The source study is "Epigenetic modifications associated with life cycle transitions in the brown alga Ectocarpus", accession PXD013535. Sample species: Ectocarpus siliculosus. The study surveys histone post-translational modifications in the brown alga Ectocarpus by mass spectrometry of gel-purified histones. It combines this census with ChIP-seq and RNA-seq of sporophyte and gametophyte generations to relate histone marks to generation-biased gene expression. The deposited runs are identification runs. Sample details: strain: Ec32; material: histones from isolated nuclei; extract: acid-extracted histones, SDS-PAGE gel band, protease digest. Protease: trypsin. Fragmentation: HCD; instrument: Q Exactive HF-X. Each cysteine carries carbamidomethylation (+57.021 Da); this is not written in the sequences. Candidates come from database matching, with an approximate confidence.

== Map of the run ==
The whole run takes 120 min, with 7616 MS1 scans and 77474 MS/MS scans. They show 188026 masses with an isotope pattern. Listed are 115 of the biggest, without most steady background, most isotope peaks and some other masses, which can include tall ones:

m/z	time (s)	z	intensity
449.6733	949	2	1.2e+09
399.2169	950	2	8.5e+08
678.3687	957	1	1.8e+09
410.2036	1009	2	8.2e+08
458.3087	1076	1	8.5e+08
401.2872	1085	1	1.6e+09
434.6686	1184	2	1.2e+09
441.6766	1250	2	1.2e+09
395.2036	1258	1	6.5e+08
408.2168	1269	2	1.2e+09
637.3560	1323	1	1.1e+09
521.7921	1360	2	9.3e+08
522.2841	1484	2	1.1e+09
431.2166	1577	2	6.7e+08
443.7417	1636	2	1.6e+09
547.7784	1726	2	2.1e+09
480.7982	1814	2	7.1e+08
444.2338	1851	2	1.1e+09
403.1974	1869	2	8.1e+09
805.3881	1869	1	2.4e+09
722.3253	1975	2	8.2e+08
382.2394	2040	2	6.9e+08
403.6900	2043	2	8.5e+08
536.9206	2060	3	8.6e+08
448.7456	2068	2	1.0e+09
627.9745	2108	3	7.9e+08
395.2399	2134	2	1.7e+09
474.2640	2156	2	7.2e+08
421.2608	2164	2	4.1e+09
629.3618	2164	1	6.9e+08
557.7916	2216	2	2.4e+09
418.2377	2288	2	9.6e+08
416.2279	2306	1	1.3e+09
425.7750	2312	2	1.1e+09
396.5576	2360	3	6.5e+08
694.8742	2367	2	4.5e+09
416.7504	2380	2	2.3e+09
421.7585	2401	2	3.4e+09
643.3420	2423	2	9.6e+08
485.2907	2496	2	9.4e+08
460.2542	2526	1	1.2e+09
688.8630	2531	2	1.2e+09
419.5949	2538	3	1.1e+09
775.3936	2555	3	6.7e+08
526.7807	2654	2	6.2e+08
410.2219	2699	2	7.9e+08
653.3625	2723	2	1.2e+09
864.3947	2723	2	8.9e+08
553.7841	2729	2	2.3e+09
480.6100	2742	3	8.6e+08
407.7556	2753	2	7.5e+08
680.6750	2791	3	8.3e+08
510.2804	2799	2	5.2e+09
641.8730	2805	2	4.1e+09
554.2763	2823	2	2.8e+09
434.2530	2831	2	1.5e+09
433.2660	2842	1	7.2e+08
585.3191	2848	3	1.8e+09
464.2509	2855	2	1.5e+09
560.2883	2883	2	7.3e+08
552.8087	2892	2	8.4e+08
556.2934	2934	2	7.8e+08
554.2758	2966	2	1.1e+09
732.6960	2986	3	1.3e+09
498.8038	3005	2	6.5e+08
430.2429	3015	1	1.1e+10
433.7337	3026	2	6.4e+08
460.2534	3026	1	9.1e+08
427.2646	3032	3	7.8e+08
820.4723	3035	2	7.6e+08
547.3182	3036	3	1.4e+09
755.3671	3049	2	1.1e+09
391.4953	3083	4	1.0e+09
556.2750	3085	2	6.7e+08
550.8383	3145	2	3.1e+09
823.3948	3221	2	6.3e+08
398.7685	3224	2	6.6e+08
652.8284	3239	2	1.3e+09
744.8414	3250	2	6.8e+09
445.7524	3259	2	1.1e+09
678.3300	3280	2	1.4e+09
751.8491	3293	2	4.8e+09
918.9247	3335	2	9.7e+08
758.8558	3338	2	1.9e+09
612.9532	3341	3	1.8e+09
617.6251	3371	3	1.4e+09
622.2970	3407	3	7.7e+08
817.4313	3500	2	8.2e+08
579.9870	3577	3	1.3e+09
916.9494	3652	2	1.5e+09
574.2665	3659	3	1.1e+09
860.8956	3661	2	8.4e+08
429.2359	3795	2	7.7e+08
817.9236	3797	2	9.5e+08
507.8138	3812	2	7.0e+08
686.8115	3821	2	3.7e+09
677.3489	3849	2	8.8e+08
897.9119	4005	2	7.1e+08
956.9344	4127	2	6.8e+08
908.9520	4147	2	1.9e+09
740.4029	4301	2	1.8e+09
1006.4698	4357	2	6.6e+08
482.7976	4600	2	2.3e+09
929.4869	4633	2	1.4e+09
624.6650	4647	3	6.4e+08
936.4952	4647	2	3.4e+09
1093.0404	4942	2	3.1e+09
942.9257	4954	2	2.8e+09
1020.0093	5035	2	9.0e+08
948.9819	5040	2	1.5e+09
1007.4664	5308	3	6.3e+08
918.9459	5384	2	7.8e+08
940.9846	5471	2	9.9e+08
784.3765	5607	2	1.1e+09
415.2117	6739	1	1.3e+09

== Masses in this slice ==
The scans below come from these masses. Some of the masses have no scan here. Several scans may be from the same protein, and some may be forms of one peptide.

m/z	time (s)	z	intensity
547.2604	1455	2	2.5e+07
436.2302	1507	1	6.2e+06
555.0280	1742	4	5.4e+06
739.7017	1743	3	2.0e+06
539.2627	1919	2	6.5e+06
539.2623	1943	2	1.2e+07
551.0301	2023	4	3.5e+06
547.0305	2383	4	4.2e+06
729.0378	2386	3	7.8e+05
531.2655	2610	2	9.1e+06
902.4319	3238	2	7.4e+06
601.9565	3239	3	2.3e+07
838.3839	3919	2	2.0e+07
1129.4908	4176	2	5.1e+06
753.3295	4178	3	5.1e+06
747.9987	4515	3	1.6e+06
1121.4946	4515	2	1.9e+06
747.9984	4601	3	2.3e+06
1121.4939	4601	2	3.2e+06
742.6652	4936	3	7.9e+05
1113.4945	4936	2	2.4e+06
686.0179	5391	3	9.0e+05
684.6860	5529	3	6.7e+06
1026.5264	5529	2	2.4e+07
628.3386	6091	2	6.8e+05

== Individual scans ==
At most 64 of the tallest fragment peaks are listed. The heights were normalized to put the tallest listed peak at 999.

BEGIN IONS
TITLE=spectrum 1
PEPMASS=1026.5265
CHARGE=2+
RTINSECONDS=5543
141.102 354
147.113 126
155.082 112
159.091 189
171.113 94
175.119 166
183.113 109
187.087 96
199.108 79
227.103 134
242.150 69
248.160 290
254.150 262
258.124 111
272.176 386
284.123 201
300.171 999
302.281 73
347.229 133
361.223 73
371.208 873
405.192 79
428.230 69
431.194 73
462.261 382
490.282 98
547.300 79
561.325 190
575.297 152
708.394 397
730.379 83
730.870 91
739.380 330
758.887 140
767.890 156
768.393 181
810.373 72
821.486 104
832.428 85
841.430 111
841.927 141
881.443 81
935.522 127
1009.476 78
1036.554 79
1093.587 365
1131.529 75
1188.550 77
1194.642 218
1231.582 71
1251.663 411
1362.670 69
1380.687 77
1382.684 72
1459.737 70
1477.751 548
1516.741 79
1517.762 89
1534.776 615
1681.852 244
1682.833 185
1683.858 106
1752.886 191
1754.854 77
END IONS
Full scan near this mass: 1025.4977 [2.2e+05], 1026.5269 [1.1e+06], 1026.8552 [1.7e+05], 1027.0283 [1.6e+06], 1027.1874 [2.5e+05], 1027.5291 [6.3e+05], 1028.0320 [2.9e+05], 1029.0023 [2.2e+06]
Rank 1: IWAFGPEGTGTNIFVDVTK - almost certain
Source protein: EF2, translation elongation factor 2 (EF2, D7FZQ6)
Assignments: 147.113 = y1 | 248.160 = y2 | 347.229 = y3 | 462.261 = y4 | 561.325 = y5 | 708.394 = y6 | 821.486 = y7 | 935.522 = y8 | 1036.554 = y9 | 1093.587 = y10 | 547.300 = y10++ | 1194.642 = y11 | 1251.663 = y12 | 1380.687 = y13 | 1477.751 = y14 | 739.380 = y14++ | 1534.776 = y15 | 767.890 = y15++ | 1681.852 = y16 | 841.430 = y16++ | 1752.886 = y17 | 300.171 = b2 | 371.208 = b3 | 575.297 = b5 | 1231.582 = b12 | 1459.737 = y14-H2O | 730.379 = y14-H2O++ | 730.870 = y14-NH3++ | 1517.762 = y15-NH3 | 758.887 = y15-H2O++ | 832.428 = y16-H2O++ | 272.176 = a2 | 155.082 = int(GP) | 199.108 = int(PE-CO) | 227.103 = int(PE) | 258.124 = int(WA) | 284.123 = int(GPE) | 405.192 = int(WAF) | 431.194 = int(FGPE) | 159.091 = imm. W | 768.393 = y15++ isotope | 841.927 = y16++ isotope

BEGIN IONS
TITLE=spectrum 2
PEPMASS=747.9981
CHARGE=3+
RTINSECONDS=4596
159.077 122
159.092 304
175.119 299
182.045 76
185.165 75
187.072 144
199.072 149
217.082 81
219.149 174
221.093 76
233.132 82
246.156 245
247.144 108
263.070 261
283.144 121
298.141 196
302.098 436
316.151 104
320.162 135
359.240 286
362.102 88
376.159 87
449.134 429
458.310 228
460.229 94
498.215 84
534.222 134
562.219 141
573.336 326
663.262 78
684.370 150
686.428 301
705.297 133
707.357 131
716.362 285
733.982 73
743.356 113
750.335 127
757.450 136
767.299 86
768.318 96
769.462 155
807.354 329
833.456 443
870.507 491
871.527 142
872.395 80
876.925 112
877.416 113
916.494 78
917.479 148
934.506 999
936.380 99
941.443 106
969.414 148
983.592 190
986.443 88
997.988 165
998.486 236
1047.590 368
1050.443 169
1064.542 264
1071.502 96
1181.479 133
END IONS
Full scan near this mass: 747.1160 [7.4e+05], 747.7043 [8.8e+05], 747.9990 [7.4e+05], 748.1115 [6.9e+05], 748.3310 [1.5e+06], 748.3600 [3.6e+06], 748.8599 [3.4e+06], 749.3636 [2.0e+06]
Rank 1: ESVIGGFNWAMNEGPM[+15.9949]TEEK - highly likely
Source protein: EF2, translation elongation factor 2 (EF2, D7FZQ6)
Assignments: 750.335 = y6 | 807.354 = y7 | 1050.443 = y9 | 1181.479 = y10 | 217.082 = b2 | 316.151 = b3 | 743.356 = y7-CH4SO | 872.395 = y8-CH4SO | 986.443 = y9-CH4SO | 768.318 = y13-NH3++ | 199.072 = b2-H2O | 298.141 = b3-H2O | 159.092 = imm. W
Probably mixed in: DADM[+15.9949]LTM[+15.9949]LDVLAR [z=2] - 175.119 = y1 | 187.072 = b2 | 246.156 = y2 | 302.098 = b3 | 359.240 = y3 | 449.134 = b4 | 458.310 = y4 | 562.219 = b5 | 573.336 = y5 | 663.262 = b6 | 833.456 = y7 | 934.506 = y8 | 1047.590 = y9

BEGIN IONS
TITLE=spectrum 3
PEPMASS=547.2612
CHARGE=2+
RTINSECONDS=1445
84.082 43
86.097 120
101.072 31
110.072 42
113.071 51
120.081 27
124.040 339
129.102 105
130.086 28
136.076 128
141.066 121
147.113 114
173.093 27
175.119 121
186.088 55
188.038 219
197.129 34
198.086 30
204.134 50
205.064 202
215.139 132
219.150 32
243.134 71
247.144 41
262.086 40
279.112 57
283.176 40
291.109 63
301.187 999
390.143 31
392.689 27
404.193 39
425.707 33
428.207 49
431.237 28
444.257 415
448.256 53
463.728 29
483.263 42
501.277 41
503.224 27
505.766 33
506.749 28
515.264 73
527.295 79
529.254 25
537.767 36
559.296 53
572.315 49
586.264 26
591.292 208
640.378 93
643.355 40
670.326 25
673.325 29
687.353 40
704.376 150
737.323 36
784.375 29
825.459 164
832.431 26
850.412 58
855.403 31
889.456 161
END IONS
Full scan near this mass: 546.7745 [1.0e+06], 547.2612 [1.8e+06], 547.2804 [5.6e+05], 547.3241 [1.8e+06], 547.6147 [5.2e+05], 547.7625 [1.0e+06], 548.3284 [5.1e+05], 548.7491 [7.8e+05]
Rank 1: GM[+15.9949]GQIM[+15.9949]PTAR - almost certain
Source protein: EF2, translation elongation factor 2 (EF2, D7FZQ6)
Assignments: 175.119 = y1 | 444.257 = y4 | 591.292 = y5 | 704.376 = y6 | 832.431 = y7 | 889.456 = y8 | 205.064 = b2 | 262.086 = b3 | 390.143 = b4 | 503.224 = b5 | 527.295 = y5-CH4SO | 640.378 = y6-CH4SO | 687.353 = y6-NH3 | 825.459 = y8-CH4SO | 141.066 = b2-CH4SO | 198.086 = b3-CH4SO | 586.264 = b6-CH4SO | 855.403 = b9-CH4SO | 515.264 = precursor-CH4SO++ | 86.097 = imm. L/I | 101.072 = imm. Q

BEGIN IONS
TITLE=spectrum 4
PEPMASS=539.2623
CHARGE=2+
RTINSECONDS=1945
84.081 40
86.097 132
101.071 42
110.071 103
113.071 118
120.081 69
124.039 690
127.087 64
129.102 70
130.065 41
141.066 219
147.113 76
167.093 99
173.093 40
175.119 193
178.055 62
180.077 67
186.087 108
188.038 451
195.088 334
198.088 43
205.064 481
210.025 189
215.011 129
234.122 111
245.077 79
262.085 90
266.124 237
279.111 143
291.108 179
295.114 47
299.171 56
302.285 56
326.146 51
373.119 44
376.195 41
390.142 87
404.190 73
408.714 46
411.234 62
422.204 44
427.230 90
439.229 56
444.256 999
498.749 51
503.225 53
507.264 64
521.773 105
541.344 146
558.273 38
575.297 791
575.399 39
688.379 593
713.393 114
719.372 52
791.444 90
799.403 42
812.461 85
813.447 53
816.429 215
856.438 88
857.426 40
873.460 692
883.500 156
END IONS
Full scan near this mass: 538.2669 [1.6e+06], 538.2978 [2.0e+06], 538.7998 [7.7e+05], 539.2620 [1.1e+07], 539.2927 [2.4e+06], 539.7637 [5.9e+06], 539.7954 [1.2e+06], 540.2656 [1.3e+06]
Relative to scan 3, this peptide measures about 16.00 Da lighter. The peaks in common include scan 3's b2, b3, b4, b5, y1 and y4. Moved by the same mass: scan 3's y5 to 575.297, y6 to 688.379, y8 to 873.460.
Rank 1: GM[+15.9949]GQIMPTAR - almost certain
Source protein: EF2, translation elongation factor 2 (EF2, D7FZQ6)
Assignments: 175.119 = y1 | 444.256 = y4 | 575.297 = y5 | 688.379 = y6 | 873.460 = y8 | 205.064 = b2 | 262.085 = b3 | 390.142 = b4 | 503.225 = b5 | 427.230 = y4-NH3 | 558.273 = y5-NH3 | 856.438 = y8-NH3 | 141.066 = b2-CH4SO | 198.088 = b3-CH4SO | 326.146 = b4-CH4SO | 373.119 = b4-NH3 | 439.229 = b5-CH4SO | 507.264 = precursor-CH4SO++ | 173.093 = int(TA) | 186.087 = int(GQ) | 299.171 = int(GQI) | 86.097 = imm. L/I | 101.071 = imm. Q

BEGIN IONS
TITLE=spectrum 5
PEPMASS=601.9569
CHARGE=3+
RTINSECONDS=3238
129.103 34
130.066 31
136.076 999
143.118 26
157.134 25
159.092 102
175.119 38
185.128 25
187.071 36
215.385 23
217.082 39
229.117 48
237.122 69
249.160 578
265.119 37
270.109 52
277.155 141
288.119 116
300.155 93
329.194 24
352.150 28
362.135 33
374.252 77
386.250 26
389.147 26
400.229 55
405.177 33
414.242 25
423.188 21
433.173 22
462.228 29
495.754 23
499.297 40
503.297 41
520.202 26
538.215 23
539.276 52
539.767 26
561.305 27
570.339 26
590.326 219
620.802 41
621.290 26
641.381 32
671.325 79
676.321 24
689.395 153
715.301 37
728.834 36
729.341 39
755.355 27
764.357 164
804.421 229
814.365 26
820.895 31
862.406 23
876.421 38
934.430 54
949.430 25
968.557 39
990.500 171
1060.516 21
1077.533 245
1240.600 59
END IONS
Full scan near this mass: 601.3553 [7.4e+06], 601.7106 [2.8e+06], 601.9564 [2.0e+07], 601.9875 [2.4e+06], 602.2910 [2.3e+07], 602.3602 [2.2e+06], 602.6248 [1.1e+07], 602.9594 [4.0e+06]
Rank 1: YLADTYSWDVSEARK - almost certain
Source protein: EF2, translation elongation factor 2 (EF2, D7FZQ6)
Assignments: 374.252 = y3 | 503.297 = y4 | 590.326 = y5 | 689.395 = y6 | 804.421 = y7 | 990.500 = y8 | 495.754 = y8++ | 1077.533 = y9 | 539.276 = y9++ | 1240.600 = y10 | 620.802 = y10++ | 671.325 = y11++ | 728.834 = y12++ | 764.357 = y13++ | 820.895 = y14++ | 277.155 = b2 | 814.365 = b7 | 129.103 = y1-H2O | 1060.516 = y9-NH3 | 755.355 = y13-H2O++ | 249.160 = a2 | 157.134 = int(LA-CO) | 185.128 = int(LA) | 187.071 = int(AD) | 217.082 = int(DT) | 237.122 = int(TY-CO) | 265.119 = int(TY) | 270.109 = int(ADT-H2O) | 288.119 = int(ADT) | 300.155 = int(LAD) | 352.150 = int(TYS) | 389.147 = int(SWD) | 136.076 = imm. Y | 159.092 = imm. W | 729.341 = y12++ isotope

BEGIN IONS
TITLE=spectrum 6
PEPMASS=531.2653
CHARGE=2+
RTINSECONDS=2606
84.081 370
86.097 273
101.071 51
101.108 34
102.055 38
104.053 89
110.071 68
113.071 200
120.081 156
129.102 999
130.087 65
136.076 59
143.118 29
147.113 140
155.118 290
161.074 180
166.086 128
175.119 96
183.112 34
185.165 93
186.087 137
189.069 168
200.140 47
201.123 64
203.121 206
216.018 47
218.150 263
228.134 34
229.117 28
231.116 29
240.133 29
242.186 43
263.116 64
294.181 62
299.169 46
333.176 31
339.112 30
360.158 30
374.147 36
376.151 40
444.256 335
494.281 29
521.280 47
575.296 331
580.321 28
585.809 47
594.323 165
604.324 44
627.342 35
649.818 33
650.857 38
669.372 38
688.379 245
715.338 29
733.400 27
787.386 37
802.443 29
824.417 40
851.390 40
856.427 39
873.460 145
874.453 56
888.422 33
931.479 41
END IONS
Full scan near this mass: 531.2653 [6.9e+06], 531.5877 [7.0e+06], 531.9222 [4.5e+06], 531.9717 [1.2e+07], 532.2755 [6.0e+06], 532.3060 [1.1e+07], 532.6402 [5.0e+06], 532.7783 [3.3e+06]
Relative to scan 4, the neutral mass is about 15.99 Da lighter. Shared peaks include scan 4's y1, y4, y5, y6 and y8. Shifted by that mass: that scan's b2 to 189.069, b4 to 374.147.
Rank 1: GMGQIMPTAR - almost certain
Source protein: EF2, translation elongation factor 2 (EF2, D7FZQ6)
Assignments: 175.119 = y1 | 444.256 = y4 | 575.296 = y5 | 688.379 = y6 | 873.460 = y8 | 189.069 = b2 | 374.147 = b4 | 856.427 = y8-NH3 | 161.074 = a2 | 299.169 = int(GQI) | 86.097 = imm. L/I | 101.071 = imm. Q | 104.053 = imm. M

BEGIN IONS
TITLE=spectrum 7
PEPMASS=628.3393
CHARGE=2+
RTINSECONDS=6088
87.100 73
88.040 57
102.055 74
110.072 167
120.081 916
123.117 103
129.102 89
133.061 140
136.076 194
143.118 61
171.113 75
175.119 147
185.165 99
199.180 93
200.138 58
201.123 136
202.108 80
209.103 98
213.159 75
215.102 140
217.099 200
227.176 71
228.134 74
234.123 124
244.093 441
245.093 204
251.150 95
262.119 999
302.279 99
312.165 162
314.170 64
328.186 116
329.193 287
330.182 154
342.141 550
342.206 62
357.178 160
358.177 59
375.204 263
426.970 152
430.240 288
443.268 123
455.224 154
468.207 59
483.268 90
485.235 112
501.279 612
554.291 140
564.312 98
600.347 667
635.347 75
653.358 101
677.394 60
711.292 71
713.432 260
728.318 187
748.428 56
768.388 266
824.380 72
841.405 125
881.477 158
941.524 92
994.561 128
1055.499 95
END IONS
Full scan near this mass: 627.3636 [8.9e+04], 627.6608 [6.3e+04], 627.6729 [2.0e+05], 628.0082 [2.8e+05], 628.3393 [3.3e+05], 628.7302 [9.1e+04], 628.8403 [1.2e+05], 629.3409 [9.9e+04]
Rank 1: FNLLDVVLHAD - almost certain
Source protein: EF2, translation elongation factor 2 (EF2, D7FZQ6)
Assignments: 342.141 = y3 | 455.224 = y4 | 554.291 = y5 | 653.358 = y6 | 768.388 = y7 | 881.477 = y8 | 994.561 = y9 | 262.119 = b2 | 375.204 = b3 | 635.347 = y6-H2O | 245.093 = b2-NH3 | 358.177 = b3-NH3 | 234.123 = a2 | 314.170 = int(DVV) | 328.186 = int(LDV) | 88.040 = imm. D | 110.072 = imm. H | 120.081 = imm. F

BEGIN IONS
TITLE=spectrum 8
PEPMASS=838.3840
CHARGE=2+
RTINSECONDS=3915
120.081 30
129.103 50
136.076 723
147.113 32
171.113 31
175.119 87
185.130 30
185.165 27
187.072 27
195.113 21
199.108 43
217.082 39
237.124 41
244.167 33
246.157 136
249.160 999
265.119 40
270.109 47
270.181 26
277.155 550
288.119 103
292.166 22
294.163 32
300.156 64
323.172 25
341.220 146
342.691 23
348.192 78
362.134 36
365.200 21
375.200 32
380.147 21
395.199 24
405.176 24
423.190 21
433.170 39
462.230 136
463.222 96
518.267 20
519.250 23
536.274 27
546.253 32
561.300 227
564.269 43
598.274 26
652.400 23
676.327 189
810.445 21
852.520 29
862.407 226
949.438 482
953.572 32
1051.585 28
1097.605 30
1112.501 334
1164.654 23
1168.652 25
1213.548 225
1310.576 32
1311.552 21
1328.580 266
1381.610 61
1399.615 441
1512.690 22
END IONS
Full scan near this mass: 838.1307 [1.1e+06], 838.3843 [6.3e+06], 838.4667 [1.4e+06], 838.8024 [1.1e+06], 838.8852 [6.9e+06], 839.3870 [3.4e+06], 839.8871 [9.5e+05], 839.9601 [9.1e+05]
Compared with scan 5, the neutral mass is about 128.10 Da lighter. Recurring here: scan 5's b2. Shifted by that mass: scan 5's y3 to 246.157 (y2 here), y4 to 375.200 (y3 here), y5 to 462.230 (y4 here), y6 to 561.300 (y5 here), y7 to 676.327 (y6 here).
Rank 1: YLADTYSWDVSEAR - almost certain
Source protein: EF2, translation elongation factor 2 (EF2, D7FZQ6)
Assignments: 175.119 = y1 | 246.157 = y2 | 375.200 = y3 | 462.230 = y4 | 561.300 = y5 | 676.327 = y6 | 862.407 = y7 | 949.438 = y8 | 1112.501 = y9 | 1213.548 = y10 | 1328.580 = y11 | 1399.615 = y12 | 1512.690 = y13 | 277.155 = b2 | 348.192 = b3 | 463.222 = b4 | 564.269 = b5 | 423.190 = y7-NH3++ | 598.274 = y10-H2O++ | 1310.576 = y11-H2O | 1311.552 = y11-NH3 | 1381.610 = y12-H2O | 546.253 = b5-H2O | 249.160 = a2 | 536.274 = a5 | 185.130 = int(LA) | 187.072 = int(AD) | 217.082 = int(DT) | 237.124 = int(TY-CO) | 265.119 = int(TY) | 270.109 = int(ADT-H2O) | 288.119 = int(ADT) | 300.156 = int(LAD) | 362.134 = int(DTY-H2O) | 380.147 = int(DTY) | 136.076 = imm. Y

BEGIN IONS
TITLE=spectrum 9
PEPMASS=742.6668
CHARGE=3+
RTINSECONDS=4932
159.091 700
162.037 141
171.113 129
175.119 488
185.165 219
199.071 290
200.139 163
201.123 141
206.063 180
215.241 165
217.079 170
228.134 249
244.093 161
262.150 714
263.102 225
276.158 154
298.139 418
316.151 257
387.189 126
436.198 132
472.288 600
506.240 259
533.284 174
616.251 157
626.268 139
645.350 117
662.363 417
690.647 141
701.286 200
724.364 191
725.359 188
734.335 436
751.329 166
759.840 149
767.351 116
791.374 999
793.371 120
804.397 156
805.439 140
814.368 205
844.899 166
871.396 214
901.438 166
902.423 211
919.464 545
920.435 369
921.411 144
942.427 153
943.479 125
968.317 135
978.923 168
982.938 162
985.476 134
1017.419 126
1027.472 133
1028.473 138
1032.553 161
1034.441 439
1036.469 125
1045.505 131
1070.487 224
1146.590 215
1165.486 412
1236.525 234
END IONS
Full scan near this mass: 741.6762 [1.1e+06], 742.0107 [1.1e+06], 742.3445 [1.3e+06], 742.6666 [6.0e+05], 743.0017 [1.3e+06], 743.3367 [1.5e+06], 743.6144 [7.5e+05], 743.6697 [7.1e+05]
Compared with scan 2, this peptide measures about 15.99 Da lighter. Shared peaks include scan 2's b2 and b3. Shifted by that mass: that scan's y6 to 734.335, y7 to 791.374, y9 to 1034.441, y10 to 1165.486.
Rank 1: ESVIGGFNWAMNEGPMTEEK - almost certain
Source protein: EF2, translation elongation factor 2 (EF2, D7FZQ6)
Assignments: 276.158 = y2 | 506.240 = y4 | 734.335 = y6 | 791.374 = y7 | 1034.441 = y9 | 1165.486 = y10 | 1236.525 = y11 | 217.079 = b2 | 316.151 = b3 | 804.397 = b8 | 387.189 = y3-H2O | 1017.419 = y9-NH3 | 199.071 = b2-H2O | 298.139 = b3-H2O | 228.134 = int(IGG) | 159.091 = imm. W
Probably mixed in: HSEFEALGAQVLGISTDTEDSHLAWTR [z=4] - 175.119 = y1 | 533.284 = y4 | 701.286 = b6 | 814.368 = b7 | 871.396 = b8 | 942.427 = b9 | 1070.487 = b10

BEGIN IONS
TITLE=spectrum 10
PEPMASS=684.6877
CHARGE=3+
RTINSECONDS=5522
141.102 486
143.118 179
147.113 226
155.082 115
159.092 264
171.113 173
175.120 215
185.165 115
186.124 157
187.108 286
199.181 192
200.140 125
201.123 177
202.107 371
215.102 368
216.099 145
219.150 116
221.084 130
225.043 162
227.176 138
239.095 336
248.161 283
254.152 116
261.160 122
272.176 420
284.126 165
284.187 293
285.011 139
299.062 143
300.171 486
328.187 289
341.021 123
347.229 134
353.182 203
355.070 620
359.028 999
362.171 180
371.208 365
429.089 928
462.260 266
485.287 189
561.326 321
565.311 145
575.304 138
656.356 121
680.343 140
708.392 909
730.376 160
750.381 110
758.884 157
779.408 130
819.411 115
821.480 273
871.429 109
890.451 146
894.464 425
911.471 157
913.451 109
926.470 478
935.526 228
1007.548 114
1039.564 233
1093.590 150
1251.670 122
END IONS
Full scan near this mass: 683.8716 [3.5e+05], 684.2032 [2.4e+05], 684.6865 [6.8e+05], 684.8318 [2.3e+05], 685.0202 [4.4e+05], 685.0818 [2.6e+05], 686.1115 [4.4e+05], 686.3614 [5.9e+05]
The same neutral mass as scan 1, in a different charge state and at about the same time. The peaks in common include that scan's y3, y4, y5, y6, y7, y8, y10 and y12.
Rank 1: IWAFGPEGTGTNIFVDVTK - almost certain
Source protein: EF2, translation elongation factor 2 (EF2, D7FZQ6)
Assignments: 147.113 = y1 | 248.161 = y2 | 347.229 = y3 | 462.260 = y4 | 561.326 = y5 | 708.392 = y6 | 821.480 = y7 | 935.526 = y8 | 1093.590 = y10 | 1251.670 = y12 | 300.171 = b2 | 371.208 = b3 | 575.304 = b5 | 730.376 = y14-H2O++ | 758.884 = y15-H2O++ | 272.176 = a2 | 216.099 = int(GTG) | 284.126 = int(GPE) | 362.171 = int(FVD) | 159.092 = imm. W

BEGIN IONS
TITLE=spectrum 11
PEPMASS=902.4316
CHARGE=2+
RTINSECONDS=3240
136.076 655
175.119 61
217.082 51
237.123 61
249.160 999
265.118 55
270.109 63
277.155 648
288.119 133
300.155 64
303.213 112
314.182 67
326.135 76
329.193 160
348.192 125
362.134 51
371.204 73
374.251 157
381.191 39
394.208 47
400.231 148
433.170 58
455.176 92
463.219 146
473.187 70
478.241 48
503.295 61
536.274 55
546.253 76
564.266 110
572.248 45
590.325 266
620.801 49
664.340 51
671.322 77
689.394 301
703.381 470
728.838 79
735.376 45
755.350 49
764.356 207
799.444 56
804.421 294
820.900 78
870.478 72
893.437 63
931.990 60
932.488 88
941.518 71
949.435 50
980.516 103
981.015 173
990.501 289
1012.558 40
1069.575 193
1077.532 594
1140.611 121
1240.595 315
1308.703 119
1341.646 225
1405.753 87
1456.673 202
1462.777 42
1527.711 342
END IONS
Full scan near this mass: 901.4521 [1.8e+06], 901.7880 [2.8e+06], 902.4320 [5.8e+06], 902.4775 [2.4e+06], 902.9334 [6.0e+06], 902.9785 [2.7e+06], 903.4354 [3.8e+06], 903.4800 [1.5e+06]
The same neutral mass as scan 5, in a different charge state and at about the same time. Recurring here: scan 5's y8, y9, y10, y10++, y11++, y12++, y13++ and y14++.
Rank 1: YLADTYSWDVSEARK - almost certain
Source protein: EF2, translation elongation factor 2 (EF2, D7FZQ6)
Assignments: 303.213 = y2 | 374.251 = y3 | 503.295 = y4 | 590.325 = y5 | 689.394 = y6 | 804.421 = y7 | 990.501 = y8 | 1077.532 = y9 | 1240.595 = y10 | 620.801 = y10++ | 1341.646 = y11 | 671.322 = y11++ | 1456.673 = y12 | 728.838 = y12++ | 1527.711 = y13 | 764.356 = y13++ | 820.900 = y14++ | 277.155 = b2 | 348.192 = b3 | 463.219 = b4 | 564.266 = b5 | 755.350 = y13-H2O++ | 546.253 = b5-H2O | 249.160 = a2 | 536.274 = a5 | 217.082 = int(DT) | 237.123 = int(TY-CO) | 265.118 = int(TY) | 270.109 = int(ADT-H2O) | 288.119 = int(ADT) | 300.155 = int(LAD) | 136.076 = imm. Y

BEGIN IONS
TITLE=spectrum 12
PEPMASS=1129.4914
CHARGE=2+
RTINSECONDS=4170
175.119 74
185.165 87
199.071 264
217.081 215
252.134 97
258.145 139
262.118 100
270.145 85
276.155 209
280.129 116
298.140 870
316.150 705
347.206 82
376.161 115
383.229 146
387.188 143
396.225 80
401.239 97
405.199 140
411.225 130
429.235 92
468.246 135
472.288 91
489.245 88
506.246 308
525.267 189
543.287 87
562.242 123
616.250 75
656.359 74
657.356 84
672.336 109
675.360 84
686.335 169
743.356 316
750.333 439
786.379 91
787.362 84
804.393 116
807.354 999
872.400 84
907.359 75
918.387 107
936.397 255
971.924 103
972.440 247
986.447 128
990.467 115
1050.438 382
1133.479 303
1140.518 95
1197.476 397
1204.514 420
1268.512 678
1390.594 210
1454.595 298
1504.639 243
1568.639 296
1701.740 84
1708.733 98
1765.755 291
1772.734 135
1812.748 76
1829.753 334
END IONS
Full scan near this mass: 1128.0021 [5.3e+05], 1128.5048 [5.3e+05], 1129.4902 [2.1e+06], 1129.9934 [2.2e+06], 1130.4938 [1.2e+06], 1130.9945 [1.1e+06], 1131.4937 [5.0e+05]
Against scan 2, this peptide measures about 16.00 Da heavier. The peaks in common include that scan's b2, b3, y6, y7 and y9. Shifted by that mass: that scan's y10 to 1197.476.
Rank 1: ESVIGGFNWAM[+15.9949]NEGPM[+15.9949]TEEK - almost certain
Source protein: EF2, translation elongation factor 2 (EF2, D7FZQ6)
Assignments: 276.155 = y2 | 405.199 = y3 | 506.246 = y4 | 750.333 = y6 | 807.354 = y7 | 936.397 = y8 | 1050.438 = y9 | 1197.476 = y10 | 1268.512 = y11 | 1454.595 = y12 | 1568.639 = y13 | 1772.734 = y15 | 1829.753 = y16 | 971.924 = y17++ | 217.081 = b2 | 316.150 = b3 | 429.235 = b4 | 804.393 = b8 | 990.467 = b9 | 258.145 = y2-H2O | 387.188 = y3-H2O | 686.335 = y6-CH4SO | 743.356 = y7-CH4SO | 872.400 = y8-CH4SO | 918.387 = y8-H2O | 986.447 = y9-CH4SO | 1133.479 = y10-CH4SO | 1204.514 = y11-CH4SO | 1390.594 = y12-CH4SO | 1504.639 = y13-CH4SO | 1708.733 = y15-CH4SO | 1765.755 = y16-CH4SO | 199.071 = b2-H2O | 298.140 = b3-H2O | 411.225 = b4-H2O | 468.246 = b5-H2O | 525.267 = b6-H2O | 672.336 = b7-H2O | 786.379 = b8-H2O | 787.362 = b8-NH3 | 401.239 = a4 | 262.118 = int(FN) | 376.161 = int(GGFN)

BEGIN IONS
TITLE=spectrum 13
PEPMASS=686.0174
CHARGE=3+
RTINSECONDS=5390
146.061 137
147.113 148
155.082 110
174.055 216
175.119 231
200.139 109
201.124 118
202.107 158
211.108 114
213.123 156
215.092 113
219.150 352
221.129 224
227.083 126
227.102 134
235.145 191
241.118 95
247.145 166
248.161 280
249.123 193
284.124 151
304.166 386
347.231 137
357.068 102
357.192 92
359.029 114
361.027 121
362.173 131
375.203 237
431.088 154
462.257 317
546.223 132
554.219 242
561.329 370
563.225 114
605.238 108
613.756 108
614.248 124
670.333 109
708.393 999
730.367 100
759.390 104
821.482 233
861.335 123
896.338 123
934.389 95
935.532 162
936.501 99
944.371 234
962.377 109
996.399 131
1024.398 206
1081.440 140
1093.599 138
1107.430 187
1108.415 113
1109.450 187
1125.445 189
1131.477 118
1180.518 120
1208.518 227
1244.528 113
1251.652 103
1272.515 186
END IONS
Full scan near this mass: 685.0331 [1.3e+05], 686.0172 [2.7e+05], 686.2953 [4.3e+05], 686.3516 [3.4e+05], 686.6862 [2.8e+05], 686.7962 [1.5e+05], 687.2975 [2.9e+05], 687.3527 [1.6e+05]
Against scan 10, the neutral mass is about 3.99 Da heavier. Recurring here: scan 10's y3, y4, y5, y6, y7, y8, y10 and y12. Shifted by that mass: scan 10's b2 to 304.166, b3 to 375.203.
Rank 1: IW[+3.9949]AFGPEGTGTNIFVDVTK - highly likely
Source protein: EF2, translation elongation factor 2 (EF2, D7FZQ6)
Assignments: 147.113 = y1 | 248.161 = y2 | 347.231 = y3 | 462.257 = y4 | 561.329 = y5 | 708.393 = y6 | 821.482 = y7 | 935.532 = y8 | 1093.599 = y10 | 1251.652 = y12 | 304.166 = b2 | 375.203 = b3 | 730.367 = y14-H2O++ | 759.390 = y15-NH3++ | 357.192 = b3-H2O | 284.124 = int(GPE) | 362.173 = int(FVD)

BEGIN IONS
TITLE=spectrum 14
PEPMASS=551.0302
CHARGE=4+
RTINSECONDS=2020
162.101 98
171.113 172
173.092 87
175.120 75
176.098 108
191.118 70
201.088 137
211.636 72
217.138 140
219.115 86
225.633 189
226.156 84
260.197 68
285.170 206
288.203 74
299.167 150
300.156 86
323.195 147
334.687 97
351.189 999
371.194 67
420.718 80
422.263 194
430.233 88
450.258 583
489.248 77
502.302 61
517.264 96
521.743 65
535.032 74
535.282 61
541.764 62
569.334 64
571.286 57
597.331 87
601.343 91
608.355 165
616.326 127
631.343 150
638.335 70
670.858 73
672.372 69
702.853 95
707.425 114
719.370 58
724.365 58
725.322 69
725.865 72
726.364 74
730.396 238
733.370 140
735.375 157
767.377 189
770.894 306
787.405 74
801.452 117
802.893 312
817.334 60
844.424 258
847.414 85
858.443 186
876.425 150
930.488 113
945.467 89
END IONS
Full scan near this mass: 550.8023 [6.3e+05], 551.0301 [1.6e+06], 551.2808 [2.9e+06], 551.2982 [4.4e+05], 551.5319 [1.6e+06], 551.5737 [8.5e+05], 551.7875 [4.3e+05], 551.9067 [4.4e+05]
Rank 1: RGHVFAEEQRPGTPMM[+15.9949]TLK - more likely than not or RGHVFAEEQRPGTPM[+15.9949]MTLK - less likely
The peaks do not settle the modification site.
Source protein: EF2, translation elongation factor 2 (EF2, D7FZQ6)
Assignments (first sequence): 260.197 = y2 | 638.335 = y11++ | 702.853 = y12++ | 767.377 = y13++ | 802.893 = y14++ | 876.425 = y15++ | 351.189 = b3 | 176.098 = b3++ | 450.258 = b4 | 225.633 = b4++ | 597.331 = b5 | 299.167 = b5++ | 334.687 = b6++ | 733.370 = b13++ | 489.248 = b13+++ | 847.414 = b15++ | 672.372 = y6-CH4SO | 670.858 = y12-CH4SO++ | 735.375 = y13-CH4SO++ | 770.894 = y14-CH4SO++ | 844.424 = y15-CH4SO++ | 724.365 = b13-H2O++ | 323.195 = a3 | 422.263 = a4 | 569.334 = a5 | 535.032 = precursor-CH4SO++++ | 173.092 = int(AE-CO) | 191.118 = int(FA-CO) | 201.088 = int(AE) | 219.115 = int(FA) | 285.170 = int(QR) | 535.282 = precursor-CH4SO++++ isotope

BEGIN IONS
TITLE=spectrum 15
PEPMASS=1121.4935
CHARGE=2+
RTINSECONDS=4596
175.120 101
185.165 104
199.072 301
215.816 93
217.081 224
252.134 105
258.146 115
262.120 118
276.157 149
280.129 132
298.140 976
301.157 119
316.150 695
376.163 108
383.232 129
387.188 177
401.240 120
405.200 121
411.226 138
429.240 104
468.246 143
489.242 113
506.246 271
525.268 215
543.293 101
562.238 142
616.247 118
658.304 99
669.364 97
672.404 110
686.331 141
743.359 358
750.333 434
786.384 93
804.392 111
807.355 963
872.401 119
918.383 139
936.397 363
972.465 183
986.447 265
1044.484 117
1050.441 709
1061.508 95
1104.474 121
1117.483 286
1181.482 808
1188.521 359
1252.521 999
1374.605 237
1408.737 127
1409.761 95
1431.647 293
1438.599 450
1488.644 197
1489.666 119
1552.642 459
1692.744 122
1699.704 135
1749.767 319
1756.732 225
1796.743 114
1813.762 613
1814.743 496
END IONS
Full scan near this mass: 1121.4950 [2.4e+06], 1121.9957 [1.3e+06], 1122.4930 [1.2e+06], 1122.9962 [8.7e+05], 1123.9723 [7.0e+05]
Same neutral mass as scan 2, at another charge and at about the same time. The peaks in common include that scan's b2, b3, y6, y7, y9 and y10.
Rank 1: ESVIGGFNWAMNEGPM[+15.9949]TEEK - almost certain
Source protein: EF2, translation elongation factor 2 (EF2, D7FZQ6)
Assignments: 276.157 = y2 | 405.200 = y3 | 506.246 = y4 | 750.333 = y6 | 807.355 = y7 | 936.397 = y8 | 1050.441 = y9 | 1181.482 = y10 | 1252.521 = y11 | 1438.599 = y12 | 1552.642 = y13 | 1699.704 = y14 | 1756.732 = y15 | 1813.762 = y16 | 217.081 = b2 | 316.150 = b3 | 429.240 = b4 | 804.392 = b8 | 1061.508 = b10 | 258.146 = y2-H2O | 387.188 = y3-H2O | 743.359 = y7-CH4SO | 872.401 = y8-CH4SO | 918.383 = y8-H2O | 986.447 = y9-CH4SO | 1117.483 = y10-CH4SO | 1188.521 = y11-CH4SO | 1374.605 = y12-CH4SO | 1488.644 = y13-CH4SO | 1692.744 = y15-CH4SO | 1796.743 = y16-NH3 | 199.072 = b2-H2O | 298.140 = b3-H2O | 411.226 = b4-H2O | 468.246 = b5-H2O | 525.268 = b6-H2O | 786.384 = b8-H2O | 972.465 = b9-H2O | 1044.484 = b10-NH3 | 401.240 = a4 | 262.120 = int(FN) | 376.163 = int(GGFN)

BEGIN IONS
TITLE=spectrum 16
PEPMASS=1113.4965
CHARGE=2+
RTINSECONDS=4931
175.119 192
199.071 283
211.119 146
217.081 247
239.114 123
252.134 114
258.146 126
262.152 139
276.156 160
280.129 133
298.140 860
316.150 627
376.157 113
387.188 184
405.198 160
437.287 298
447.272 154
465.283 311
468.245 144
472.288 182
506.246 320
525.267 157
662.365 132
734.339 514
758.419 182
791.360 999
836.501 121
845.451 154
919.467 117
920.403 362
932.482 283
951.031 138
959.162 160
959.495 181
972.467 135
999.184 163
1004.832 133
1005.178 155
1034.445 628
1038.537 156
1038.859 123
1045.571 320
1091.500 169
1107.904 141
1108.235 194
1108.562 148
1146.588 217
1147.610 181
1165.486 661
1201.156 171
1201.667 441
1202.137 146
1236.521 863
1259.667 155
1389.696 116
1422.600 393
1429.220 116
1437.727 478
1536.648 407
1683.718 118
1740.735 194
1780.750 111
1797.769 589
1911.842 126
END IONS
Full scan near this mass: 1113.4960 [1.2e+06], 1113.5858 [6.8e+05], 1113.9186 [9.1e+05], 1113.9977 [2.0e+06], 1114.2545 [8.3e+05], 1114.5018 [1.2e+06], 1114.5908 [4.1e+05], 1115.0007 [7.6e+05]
The same neutral mass as scan 9, in a different charge state and at about the same time. Shared peaks include scan 9's b3, y2, y4, y6, y7, y9, y10 and y11.
Rank 1: ESVIGGFNWAMNEGPMTEEK - almost certain
Source protein: EF2, translation elongation factor 2 (EF2, D7FZQ6)
Assignments: 276.156 = y2 | 405.198 = y3 | 506.246 = y4 | 734.339 = y6 | 791.360 = y7 | 920.403 = y8 | 1034.445 = y9 | 1165.486 = y10 | 1236.521 = y11 | 1422.600 = y12 | 1536.648 = y13 | 1683.718 = y14 | 1740.735 = y15 | 1797.769 = y16 | 217.081 = b2 | 316.150 = b3 | 258.146 = y2-H2O | 387.188 = y3-H2O | 199.071 = b2-H2O | 298.140 = b3-H2O | 468.245 = b5-H2O | 525.267 = b6-H2O

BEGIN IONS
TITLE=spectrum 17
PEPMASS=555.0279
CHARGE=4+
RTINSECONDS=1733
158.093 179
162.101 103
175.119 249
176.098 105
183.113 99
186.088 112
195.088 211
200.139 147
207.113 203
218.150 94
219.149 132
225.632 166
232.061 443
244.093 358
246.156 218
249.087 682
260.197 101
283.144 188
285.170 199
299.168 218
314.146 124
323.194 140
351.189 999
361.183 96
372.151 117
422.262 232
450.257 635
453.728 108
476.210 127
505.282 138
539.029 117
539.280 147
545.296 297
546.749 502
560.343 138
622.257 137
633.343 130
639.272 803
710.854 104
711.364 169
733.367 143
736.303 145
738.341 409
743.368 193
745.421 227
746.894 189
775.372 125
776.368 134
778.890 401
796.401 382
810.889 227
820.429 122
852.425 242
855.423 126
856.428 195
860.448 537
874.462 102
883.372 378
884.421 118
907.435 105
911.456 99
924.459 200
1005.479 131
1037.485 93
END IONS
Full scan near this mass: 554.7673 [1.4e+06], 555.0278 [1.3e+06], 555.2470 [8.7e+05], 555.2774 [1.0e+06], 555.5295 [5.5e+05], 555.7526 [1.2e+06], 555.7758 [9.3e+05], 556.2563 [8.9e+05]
Rank 1: RGHVFAEEQRPGTPM[+15.9949]M[+15.9949]TLK - highly likely
Source protein: EF2, translation elongation factor 2 (EF2, D7FZQ6)
Assignments: 260.197 = y2 | 710.854 = y12++ | 775.372 = y13++ | 810.889 = y14++ | 884.421 = y15++ | 351.189 = b3 | 176.098 = b3++ | 450.257 = b4 | 225.632 = b4++ | 299.168 = b5++ | 733.367 = b13++ | 743.368 = y13-CH4SO++ | 778.890 = y14-CH4SO++ | 852.425 = y15-CH4SO++ | 1037.485 = b9-NH3 | 323.194 = a3 | 422.262 = a4 | 539.029 = precursor-CH4SO++++ | 539.280 = precursor-CH4SO++++ isotope

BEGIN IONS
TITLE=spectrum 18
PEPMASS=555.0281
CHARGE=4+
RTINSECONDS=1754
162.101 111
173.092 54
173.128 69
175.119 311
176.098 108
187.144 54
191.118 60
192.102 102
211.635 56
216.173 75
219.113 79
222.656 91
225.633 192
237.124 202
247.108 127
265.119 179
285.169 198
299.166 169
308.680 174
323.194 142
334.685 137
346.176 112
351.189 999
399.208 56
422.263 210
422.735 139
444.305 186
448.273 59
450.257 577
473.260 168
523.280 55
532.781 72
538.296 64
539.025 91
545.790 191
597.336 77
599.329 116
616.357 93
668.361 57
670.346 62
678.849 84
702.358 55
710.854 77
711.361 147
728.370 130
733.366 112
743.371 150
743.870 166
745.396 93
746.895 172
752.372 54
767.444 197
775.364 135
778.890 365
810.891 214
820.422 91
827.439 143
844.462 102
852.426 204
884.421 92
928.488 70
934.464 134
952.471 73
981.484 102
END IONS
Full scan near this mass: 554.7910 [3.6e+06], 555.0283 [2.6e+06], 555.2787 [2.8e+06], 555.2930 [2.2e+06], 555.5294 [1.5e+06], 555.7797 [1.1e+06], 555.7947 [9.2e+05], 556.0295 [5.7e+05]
The same precursor as scan 17 and at about the same time. Recurring here: that scan's b4, b4++, b5++, b13++, y12++, y13++, y14++ and y15++.
Rank 1: RGHVFAEEQRPGTPM[+15.9949]M[+15.9949]TLK - highly likely
Source protein: EF2, translation elongation factor 2 (EF2, D7FZQ6)
Assignments: 752.372 = y6 | 710.854 = y12++ | 775.364 = y13++ | 810.891 = y14++ | 884.421 = y15++ | 351.189 = b3 | 176.098 = b3++ | 450.257 = b4 | 225.633 = b4++ | 597.336 = b5 | 299.166 = b5++ | 668.361 = b6 | 334.685 = b6++ | 399.208 = b7++ | 733.366 = b13++ | 678.849 = y12-CH4SO++ | 743.371 = y13-CH4SO++ | 778.890 = y14-CH4SO++ | 852.426 = y15-CH4SO++ | 323.194 = a3 | 422.263 = a4 | 539.025 = precursor-CH4SO++++ | 743.870 = y13-CH4SO++ isotope

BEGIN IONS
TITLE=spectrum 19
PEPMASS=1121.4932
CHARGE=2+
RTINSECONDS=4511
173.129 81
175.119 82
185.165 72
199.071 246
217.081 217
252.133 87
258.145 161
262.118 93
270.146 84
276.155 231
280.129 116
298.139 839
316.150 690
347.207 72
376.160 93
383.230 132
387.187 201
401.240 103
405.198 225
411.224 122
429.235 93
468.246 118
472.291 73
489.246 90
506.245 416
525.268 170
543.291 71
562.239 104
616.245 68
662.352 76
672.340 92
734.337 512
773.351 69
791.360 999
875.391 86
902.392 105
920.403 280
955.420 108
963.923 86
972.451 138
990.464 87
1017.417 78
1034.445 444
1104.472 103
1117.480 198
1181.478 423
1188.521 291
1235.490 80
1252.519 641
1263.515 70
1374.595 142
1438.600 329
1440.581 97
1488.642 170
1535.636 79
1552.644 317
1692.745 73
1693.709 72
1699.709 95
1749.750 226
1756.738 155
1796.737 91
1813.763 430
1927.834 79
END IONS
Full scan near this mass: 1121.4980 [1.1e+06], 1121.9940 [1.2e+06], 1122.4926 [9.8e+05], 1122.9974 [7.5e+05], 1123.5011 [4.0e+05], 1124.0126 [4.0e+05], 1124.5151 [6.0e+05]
The same precursor as scan 15. A modification may sit on another residue here, which would move the fragments between the two sites. Recurring here: scan 15's y4, y10, y11, y12, y13, y14, y15 and y16.
Rank 1: ESVIGGFNWAM[+15.9949]NEGPMTEEK - almost certain
Source protein: EF2, translation elongation factor 2 (EF2, D7FZQ6)
Assignments: 276.155 = y2 | 405.198 = y3 | 506.245 = y4 | 734.337 = y6 | 791.360 = y7 | 920.403 = y8 | 1034.445 = y9 | 1181.478 = y10 | 1252.519 = y11 | 1438.600 = y12 | 1552.644 = y13 | 1699.709 = y14 | 1756.738 = y15 | 1813.763 = y16 | 963.923 = y17++ | 217.081 = b2 | 316.150 = b3 | 429.235 = b4 | 990.464 = b9 | 258.145 = y2-H2O | 387.187 = y3-H2O | 773.351 = y7-H2O | 902.392 = y8-H2O | 1017.417 = y9-NH3 | 1117.480 = y10-CH4SO | 1188.521 = y11-CH4SO | 1235.490 = y11-NH3 | 1374.595 = y12-CH4SO | 1488.642 = y13-CH4SO | 1749.750 = y16-CH4SO | 1796.737 = y16-NH3 | 199.071 = b2-H2O | 298.139 = b3-H2O | 411.224 = b4-H2O | 468.246 = b5-H2O | 525.268 = b6-H2O | 672.340 = b7-H2O | 972.451 = b9-H2O | 401.240 = a4 | 262.118 = int(FN) | 376.160 = int(GGFN)

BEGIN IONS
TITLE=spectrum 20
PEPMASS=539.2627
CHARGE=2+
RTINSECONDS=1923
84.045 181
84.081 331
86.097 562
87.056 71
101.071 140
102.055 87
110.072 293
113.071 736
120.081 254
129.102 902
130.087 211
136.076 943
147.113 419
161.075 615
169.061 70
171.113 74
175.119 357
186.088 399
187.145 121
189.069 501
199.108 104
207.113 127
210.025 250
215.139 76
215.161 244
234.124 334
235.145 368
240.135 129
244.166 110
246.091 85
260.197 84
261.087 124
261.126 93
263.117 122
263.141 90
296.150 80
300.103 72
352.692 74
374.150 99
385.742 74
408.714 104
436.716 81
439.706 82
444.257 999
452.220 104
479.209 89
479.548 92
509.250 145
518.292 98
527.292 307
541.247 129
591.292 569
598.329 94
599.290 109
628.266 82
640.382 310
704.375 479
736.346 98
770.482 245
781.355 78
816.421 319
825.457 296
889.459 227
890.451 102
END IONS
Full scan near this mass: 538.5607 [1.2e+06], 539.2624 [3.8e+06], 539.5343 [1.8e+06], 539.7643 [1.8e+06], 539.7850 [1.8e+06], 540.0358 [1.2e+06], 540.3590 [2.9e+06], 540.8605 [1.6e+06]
Compared with scan 3, this peptide measures about 16.00 Da lighter. Shared peaks include that scan's y1, y4, y5, y6 and y8. Shifted by that mass: scan 3's b2 to 189.069, b3 to 246.091, b4 to 374.150.
Rank 1: GMGQIM[+15.9949]PTAR - almost certain
Source protein: EF2, translation elongation factor 2 (EF2, D7FZQ6)
Assignments: 175.119 = y1 | 444.257 = y4 | 591.292 = y5 | 296.150 = y5++ | 704.375 = y6 | 352.692 = y6++ | 889.459 = y8 | 189.069 = b2 | 246.091 = b3 | 374.150 = b4 | 527.292 = y5-CH4SO | 640.382 = y6-CH4SO | 825.457 = y8-CH4SO | 436.716 = y8-NH3++ | 161.075 = a2 | 84.045 = imm. Q-NH3 | 86.097 = imm. L/I | 101.071 = imm. Q

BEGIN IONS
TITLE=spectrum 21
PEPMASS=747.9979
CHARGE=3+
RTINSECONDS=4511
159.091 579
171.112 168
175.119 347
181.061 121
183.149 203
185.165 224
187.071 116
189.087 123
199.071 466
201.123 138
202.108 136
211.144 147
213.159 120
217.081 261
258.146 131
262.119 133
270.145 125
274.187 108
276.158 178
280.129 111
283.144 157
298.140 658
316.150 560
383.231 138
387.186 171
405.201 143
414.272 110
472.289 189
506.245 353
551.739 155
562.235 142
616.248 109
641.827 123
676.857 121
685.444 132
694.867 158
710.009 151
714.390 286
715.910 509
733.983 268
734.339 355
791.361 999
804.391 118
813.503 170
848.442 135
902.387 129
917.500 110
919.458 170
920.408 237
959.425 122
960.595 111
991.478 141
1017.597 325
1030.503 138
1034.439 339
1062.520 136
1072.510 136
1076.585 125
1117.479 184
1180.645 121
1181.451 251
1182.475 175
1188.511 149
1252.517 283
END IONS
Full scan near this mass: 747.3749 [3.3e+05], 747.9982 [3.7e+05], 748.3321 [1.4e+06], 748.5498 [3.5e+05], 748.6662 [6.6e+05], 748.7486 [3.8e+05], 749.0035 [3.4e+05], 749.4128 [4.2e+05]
Same neutral mass as scan 19, in a different charge state and at about the same time. The peaks in common include scan 19's y2, y3, y4, y6, y7, y8, y9 and y11.
Rank 1: ESVIGGFNWAM[+15.9949]NEGPMTEEK - almost certain
Source protein: EF2, translation elongation factor 2 (EF2, D7FZQ6)
Assignments: 276.158 = y2 | 405.201 = y3 | 506.245 = y4 | 734.339 = y6 | 791.361 = y7 | 920.408 = y8 | 1034.439 = y9 | 1252.517 = y11 | 217.081 = b2 | 316.150 = b3 | 804.391 = b8 | 258.146 = y2-H2O | 387.186 = y3-H2O | 902.387 = y8-H2O | 1117.479 = y10-CH4SO | 199.071 = b2-H2O | 298.140 = b3-H2O | 189.087 = a2 | 171.112 = int(IG) | 185.165 = int(VI-CO) | 187.071 = int(EG) | 213.159 = int(VI) | 262.119 = int(FN) | 159.091 = imm. W

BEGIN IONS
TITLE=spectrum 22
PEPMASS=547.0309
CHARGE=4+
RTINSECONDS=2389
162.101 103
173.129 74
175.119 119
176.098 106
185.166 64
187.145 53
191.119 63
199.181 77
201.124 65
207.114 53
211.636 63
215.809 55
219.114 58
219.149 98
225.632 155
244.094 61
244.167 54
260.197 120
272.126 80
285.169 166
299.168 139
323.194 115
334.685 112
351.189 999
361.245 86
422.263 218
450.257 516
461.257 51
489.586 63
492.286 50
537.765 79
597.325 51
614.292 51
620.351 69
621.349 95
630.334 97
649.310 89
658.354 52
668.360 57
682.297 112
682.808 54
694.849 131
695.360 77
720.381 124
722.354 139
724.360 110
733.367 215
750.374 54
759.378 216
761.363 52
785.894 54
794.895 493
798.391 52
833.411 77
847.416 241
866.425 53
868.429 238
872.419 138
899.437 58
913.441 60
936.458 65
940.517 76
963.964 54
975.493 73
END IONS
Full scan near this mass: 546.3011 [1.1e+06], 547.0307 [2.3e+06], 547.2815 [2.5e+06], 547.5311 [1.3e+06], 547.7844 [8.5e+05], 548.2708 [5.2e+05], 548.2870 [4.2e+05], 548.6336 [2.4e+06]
Relative to scan 17, this peptide measures about 31.99 Da lighter. Recurring here: scan 17's b3, b3++, b4, b4++, b5++, b13++ and y2. Shifted by that mass, divided by the ion's charge: scan 17's y12++ to 694.849, y13++ to 759.378, y14++ to 794.895, y15++ to 868.429.
Rank 1: RGHVFAEEQRPGTPMMTLK - almost certain
Source protein: EF2, translation elongation factor 2 (EF2, D7FZQ6)
Assignments: 260.197 = y2 | 361.245 = y3 | 492.286 = y4 | 720.381 = y6 | 975.493 = y9 | 630.334 = y11++ | 694.849 = y12++ | 759.378 = y13++ | 794.895 = y14++ | 868.429 = y15++ | 351.189 = b3 | 176.098 = b3++ | 450.257 = b4 | 225.632 = b4++ | 597.325 = b5 | 299.168 = b5++ | 668.360 = b6 | 334.685 = b6++ | 733.367 = b13++ | 847.416 = b15++ | 750.374 = y13-H2O++ | 785.894 = y14-H2O++ | 724.360 = b13-H2O++ | 323.194 = a3 | 422.263 = a4 | 191.119 = int(FA-CO) | 219.114 = int(FA) | 285.169 = int(QR)

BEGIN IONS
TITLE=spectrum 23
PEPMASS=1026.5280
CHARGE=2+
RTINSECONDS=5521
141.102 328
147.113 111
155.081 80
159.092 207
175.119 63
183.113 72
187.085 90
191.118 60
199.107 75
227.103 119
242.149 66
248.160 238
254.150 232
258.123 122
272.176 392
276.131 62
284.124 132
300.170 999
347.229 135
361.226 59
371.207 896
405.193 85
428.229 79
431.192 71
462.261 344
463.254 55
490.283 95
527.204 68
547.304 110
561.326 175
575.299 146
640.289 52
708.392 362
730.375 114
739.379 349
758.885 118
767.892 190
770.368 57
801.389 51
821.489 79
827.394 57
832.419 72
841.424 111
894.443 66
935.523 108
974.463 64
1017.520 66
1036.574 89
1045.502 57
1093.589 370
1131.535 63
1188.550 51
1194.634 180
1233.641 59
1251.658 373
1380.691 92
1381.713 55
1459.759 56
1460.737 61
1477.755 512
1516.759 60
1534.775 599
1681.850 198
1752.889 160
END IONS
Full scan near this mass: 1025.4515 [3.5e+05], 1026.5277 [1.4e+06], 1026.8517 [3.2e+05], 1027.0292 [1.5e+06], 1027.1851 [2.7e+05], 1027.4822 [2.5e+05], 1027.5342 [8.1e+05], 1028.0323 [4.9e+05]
The same neutral mass as scan 10, in a different charge state and at about the same time. Shared peaks include scan 10's y2, y3, y4, y5, y6, y8, y10 and y12.
Rank 1: IWAFGPEGTGTNIFVDVTK - almost certain
Source protein: EF2, translation elongation factor 2 (EF2, D7FZQ6)
Assignments: 147.113 = y1 | 248.160 = y2 | 347.229 = y3 | 462.261 = y4 | 561.326 = y5 | 708.392 = y6 | 935.523 = y8 | 1036.574 = y9 | 1093.589 = y10 | 547.304 = y10++ | 1194.634 = y11 | 1251.658 = y12 | 1380.691 = y13 | 1477.755 = y14 | 739.379 = y14++ | 1534.775 = y15 | 767.892 = y15++ | 1681.850 = y16 | 841.424 = y16++ | 1752.889 = y17 | 300.170 = b2 | 371.207 = b3 | 575.299 = b5 | 801.389 = b7 | 1233.641 = y12-H2O | 1459.759 = y14-H2O | 1460.737 = y14-NH3 | 730.375 = y14-H2O++ | 1516.759 = y15-H2O | 758.885 = y15-H2O++ | 832.419 = y16-H2O++ | 272.176 = a2 | 1017.520 = precursor-H2O++ | 155.081 = int(GP) | 199.107 = int(PE-CO) | 227.103 = int(PE) | 258.123 = int(WA) | 284.124 = int(GPE) | 405.193 = int(WAF) | 431.192 = int(FGPE) | 159.092 = imm. W

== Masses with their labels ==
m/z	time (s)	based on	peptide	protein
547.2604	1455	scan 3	GM[+15.9949]GQIM[+15.9949]PTAR	EF2
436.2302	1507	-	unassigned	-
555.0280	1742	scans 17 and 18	RGHVFAEEQRPGTPM[+15.9949]M[+15.9949]TLK	EF2
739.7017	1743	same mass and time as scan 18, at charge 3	RGHVFAEEQRPGTPM[+15.9949]M[+15.9949]TLK	EF2
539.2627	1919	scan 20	GMGQIM[+15.9949]PTAR	EF2
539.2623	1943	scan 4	GM[+15.9949]GQIMPTAR	EF2
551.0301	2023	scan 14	RGHVFAEEQRPGTPMM[+15.9949]TLK (site uncertain)	EF2
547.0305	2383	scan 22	RGHVFAEEQRPGTPMMTLK	EF2
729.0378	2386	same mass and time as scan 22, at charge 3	RGHVFAEEQRPGTPMMTLK	EF2
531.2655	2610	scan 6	GMGQIMPTAR	EF2
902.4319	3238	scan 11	YLADTYSWDVSEARK	EF2
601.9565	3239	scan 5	YLADTYSWDVSEARK	EF2
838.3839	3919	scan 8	YLADTYSWDVSEAR	EF2
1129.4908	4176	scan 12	ESVIGGFNWAM[+15.9949]NEGPM[+15.9949]TEEK	EF2
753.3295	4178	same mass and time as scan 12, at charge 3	ESVIGGFNWAM[+15.9949]NEGPM[+15.9949]TEEK	EF2
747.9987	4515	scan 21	ESVIGGFNWAM[+15.9949]NEGPMTEEK	EF2
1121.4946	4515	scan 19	ESVIGGFNWAM[+15.9949]NEGPMTEEK	EF2
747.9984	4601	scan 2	ESVIGGFNWAMNEGPM[+15.9949]TEEK	EF2
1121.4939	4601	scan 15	ESVIGGFNWAMNEGPM[+15.9949]TEEK	EF2
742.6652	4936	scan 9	ESVIGGFNWAMNEGPMTEEK	EF2
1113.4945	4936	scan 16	ESVIGGFNWAMNEGPMTEEK	EF2
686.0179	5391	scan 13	IW[+3.9949]AFGPEGTGTNIFVDVTK	EF2
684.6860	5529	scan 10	IWAFGPEGTGTNIFVDVTK	EF2
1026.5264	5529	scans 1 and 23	IWAFGPEGTGTNIFVDVTK	EF2
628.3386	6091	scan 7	FNLLDVVLHAD	EF2

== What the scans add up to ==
- Scans 1, 2, 3, 4, 5, 6, 7, 8, 9, 10, 11, 12, 13, 14, 15, 16, 17, 18, 19, 20, 21, 22 and 23: 7 peptides of EF2, translation elongation factor 2 (EF2, D7FZQ6). These scans cover residues 657-690, 700-719, 725-735, 740-749 and 790-808 of its 881 residues.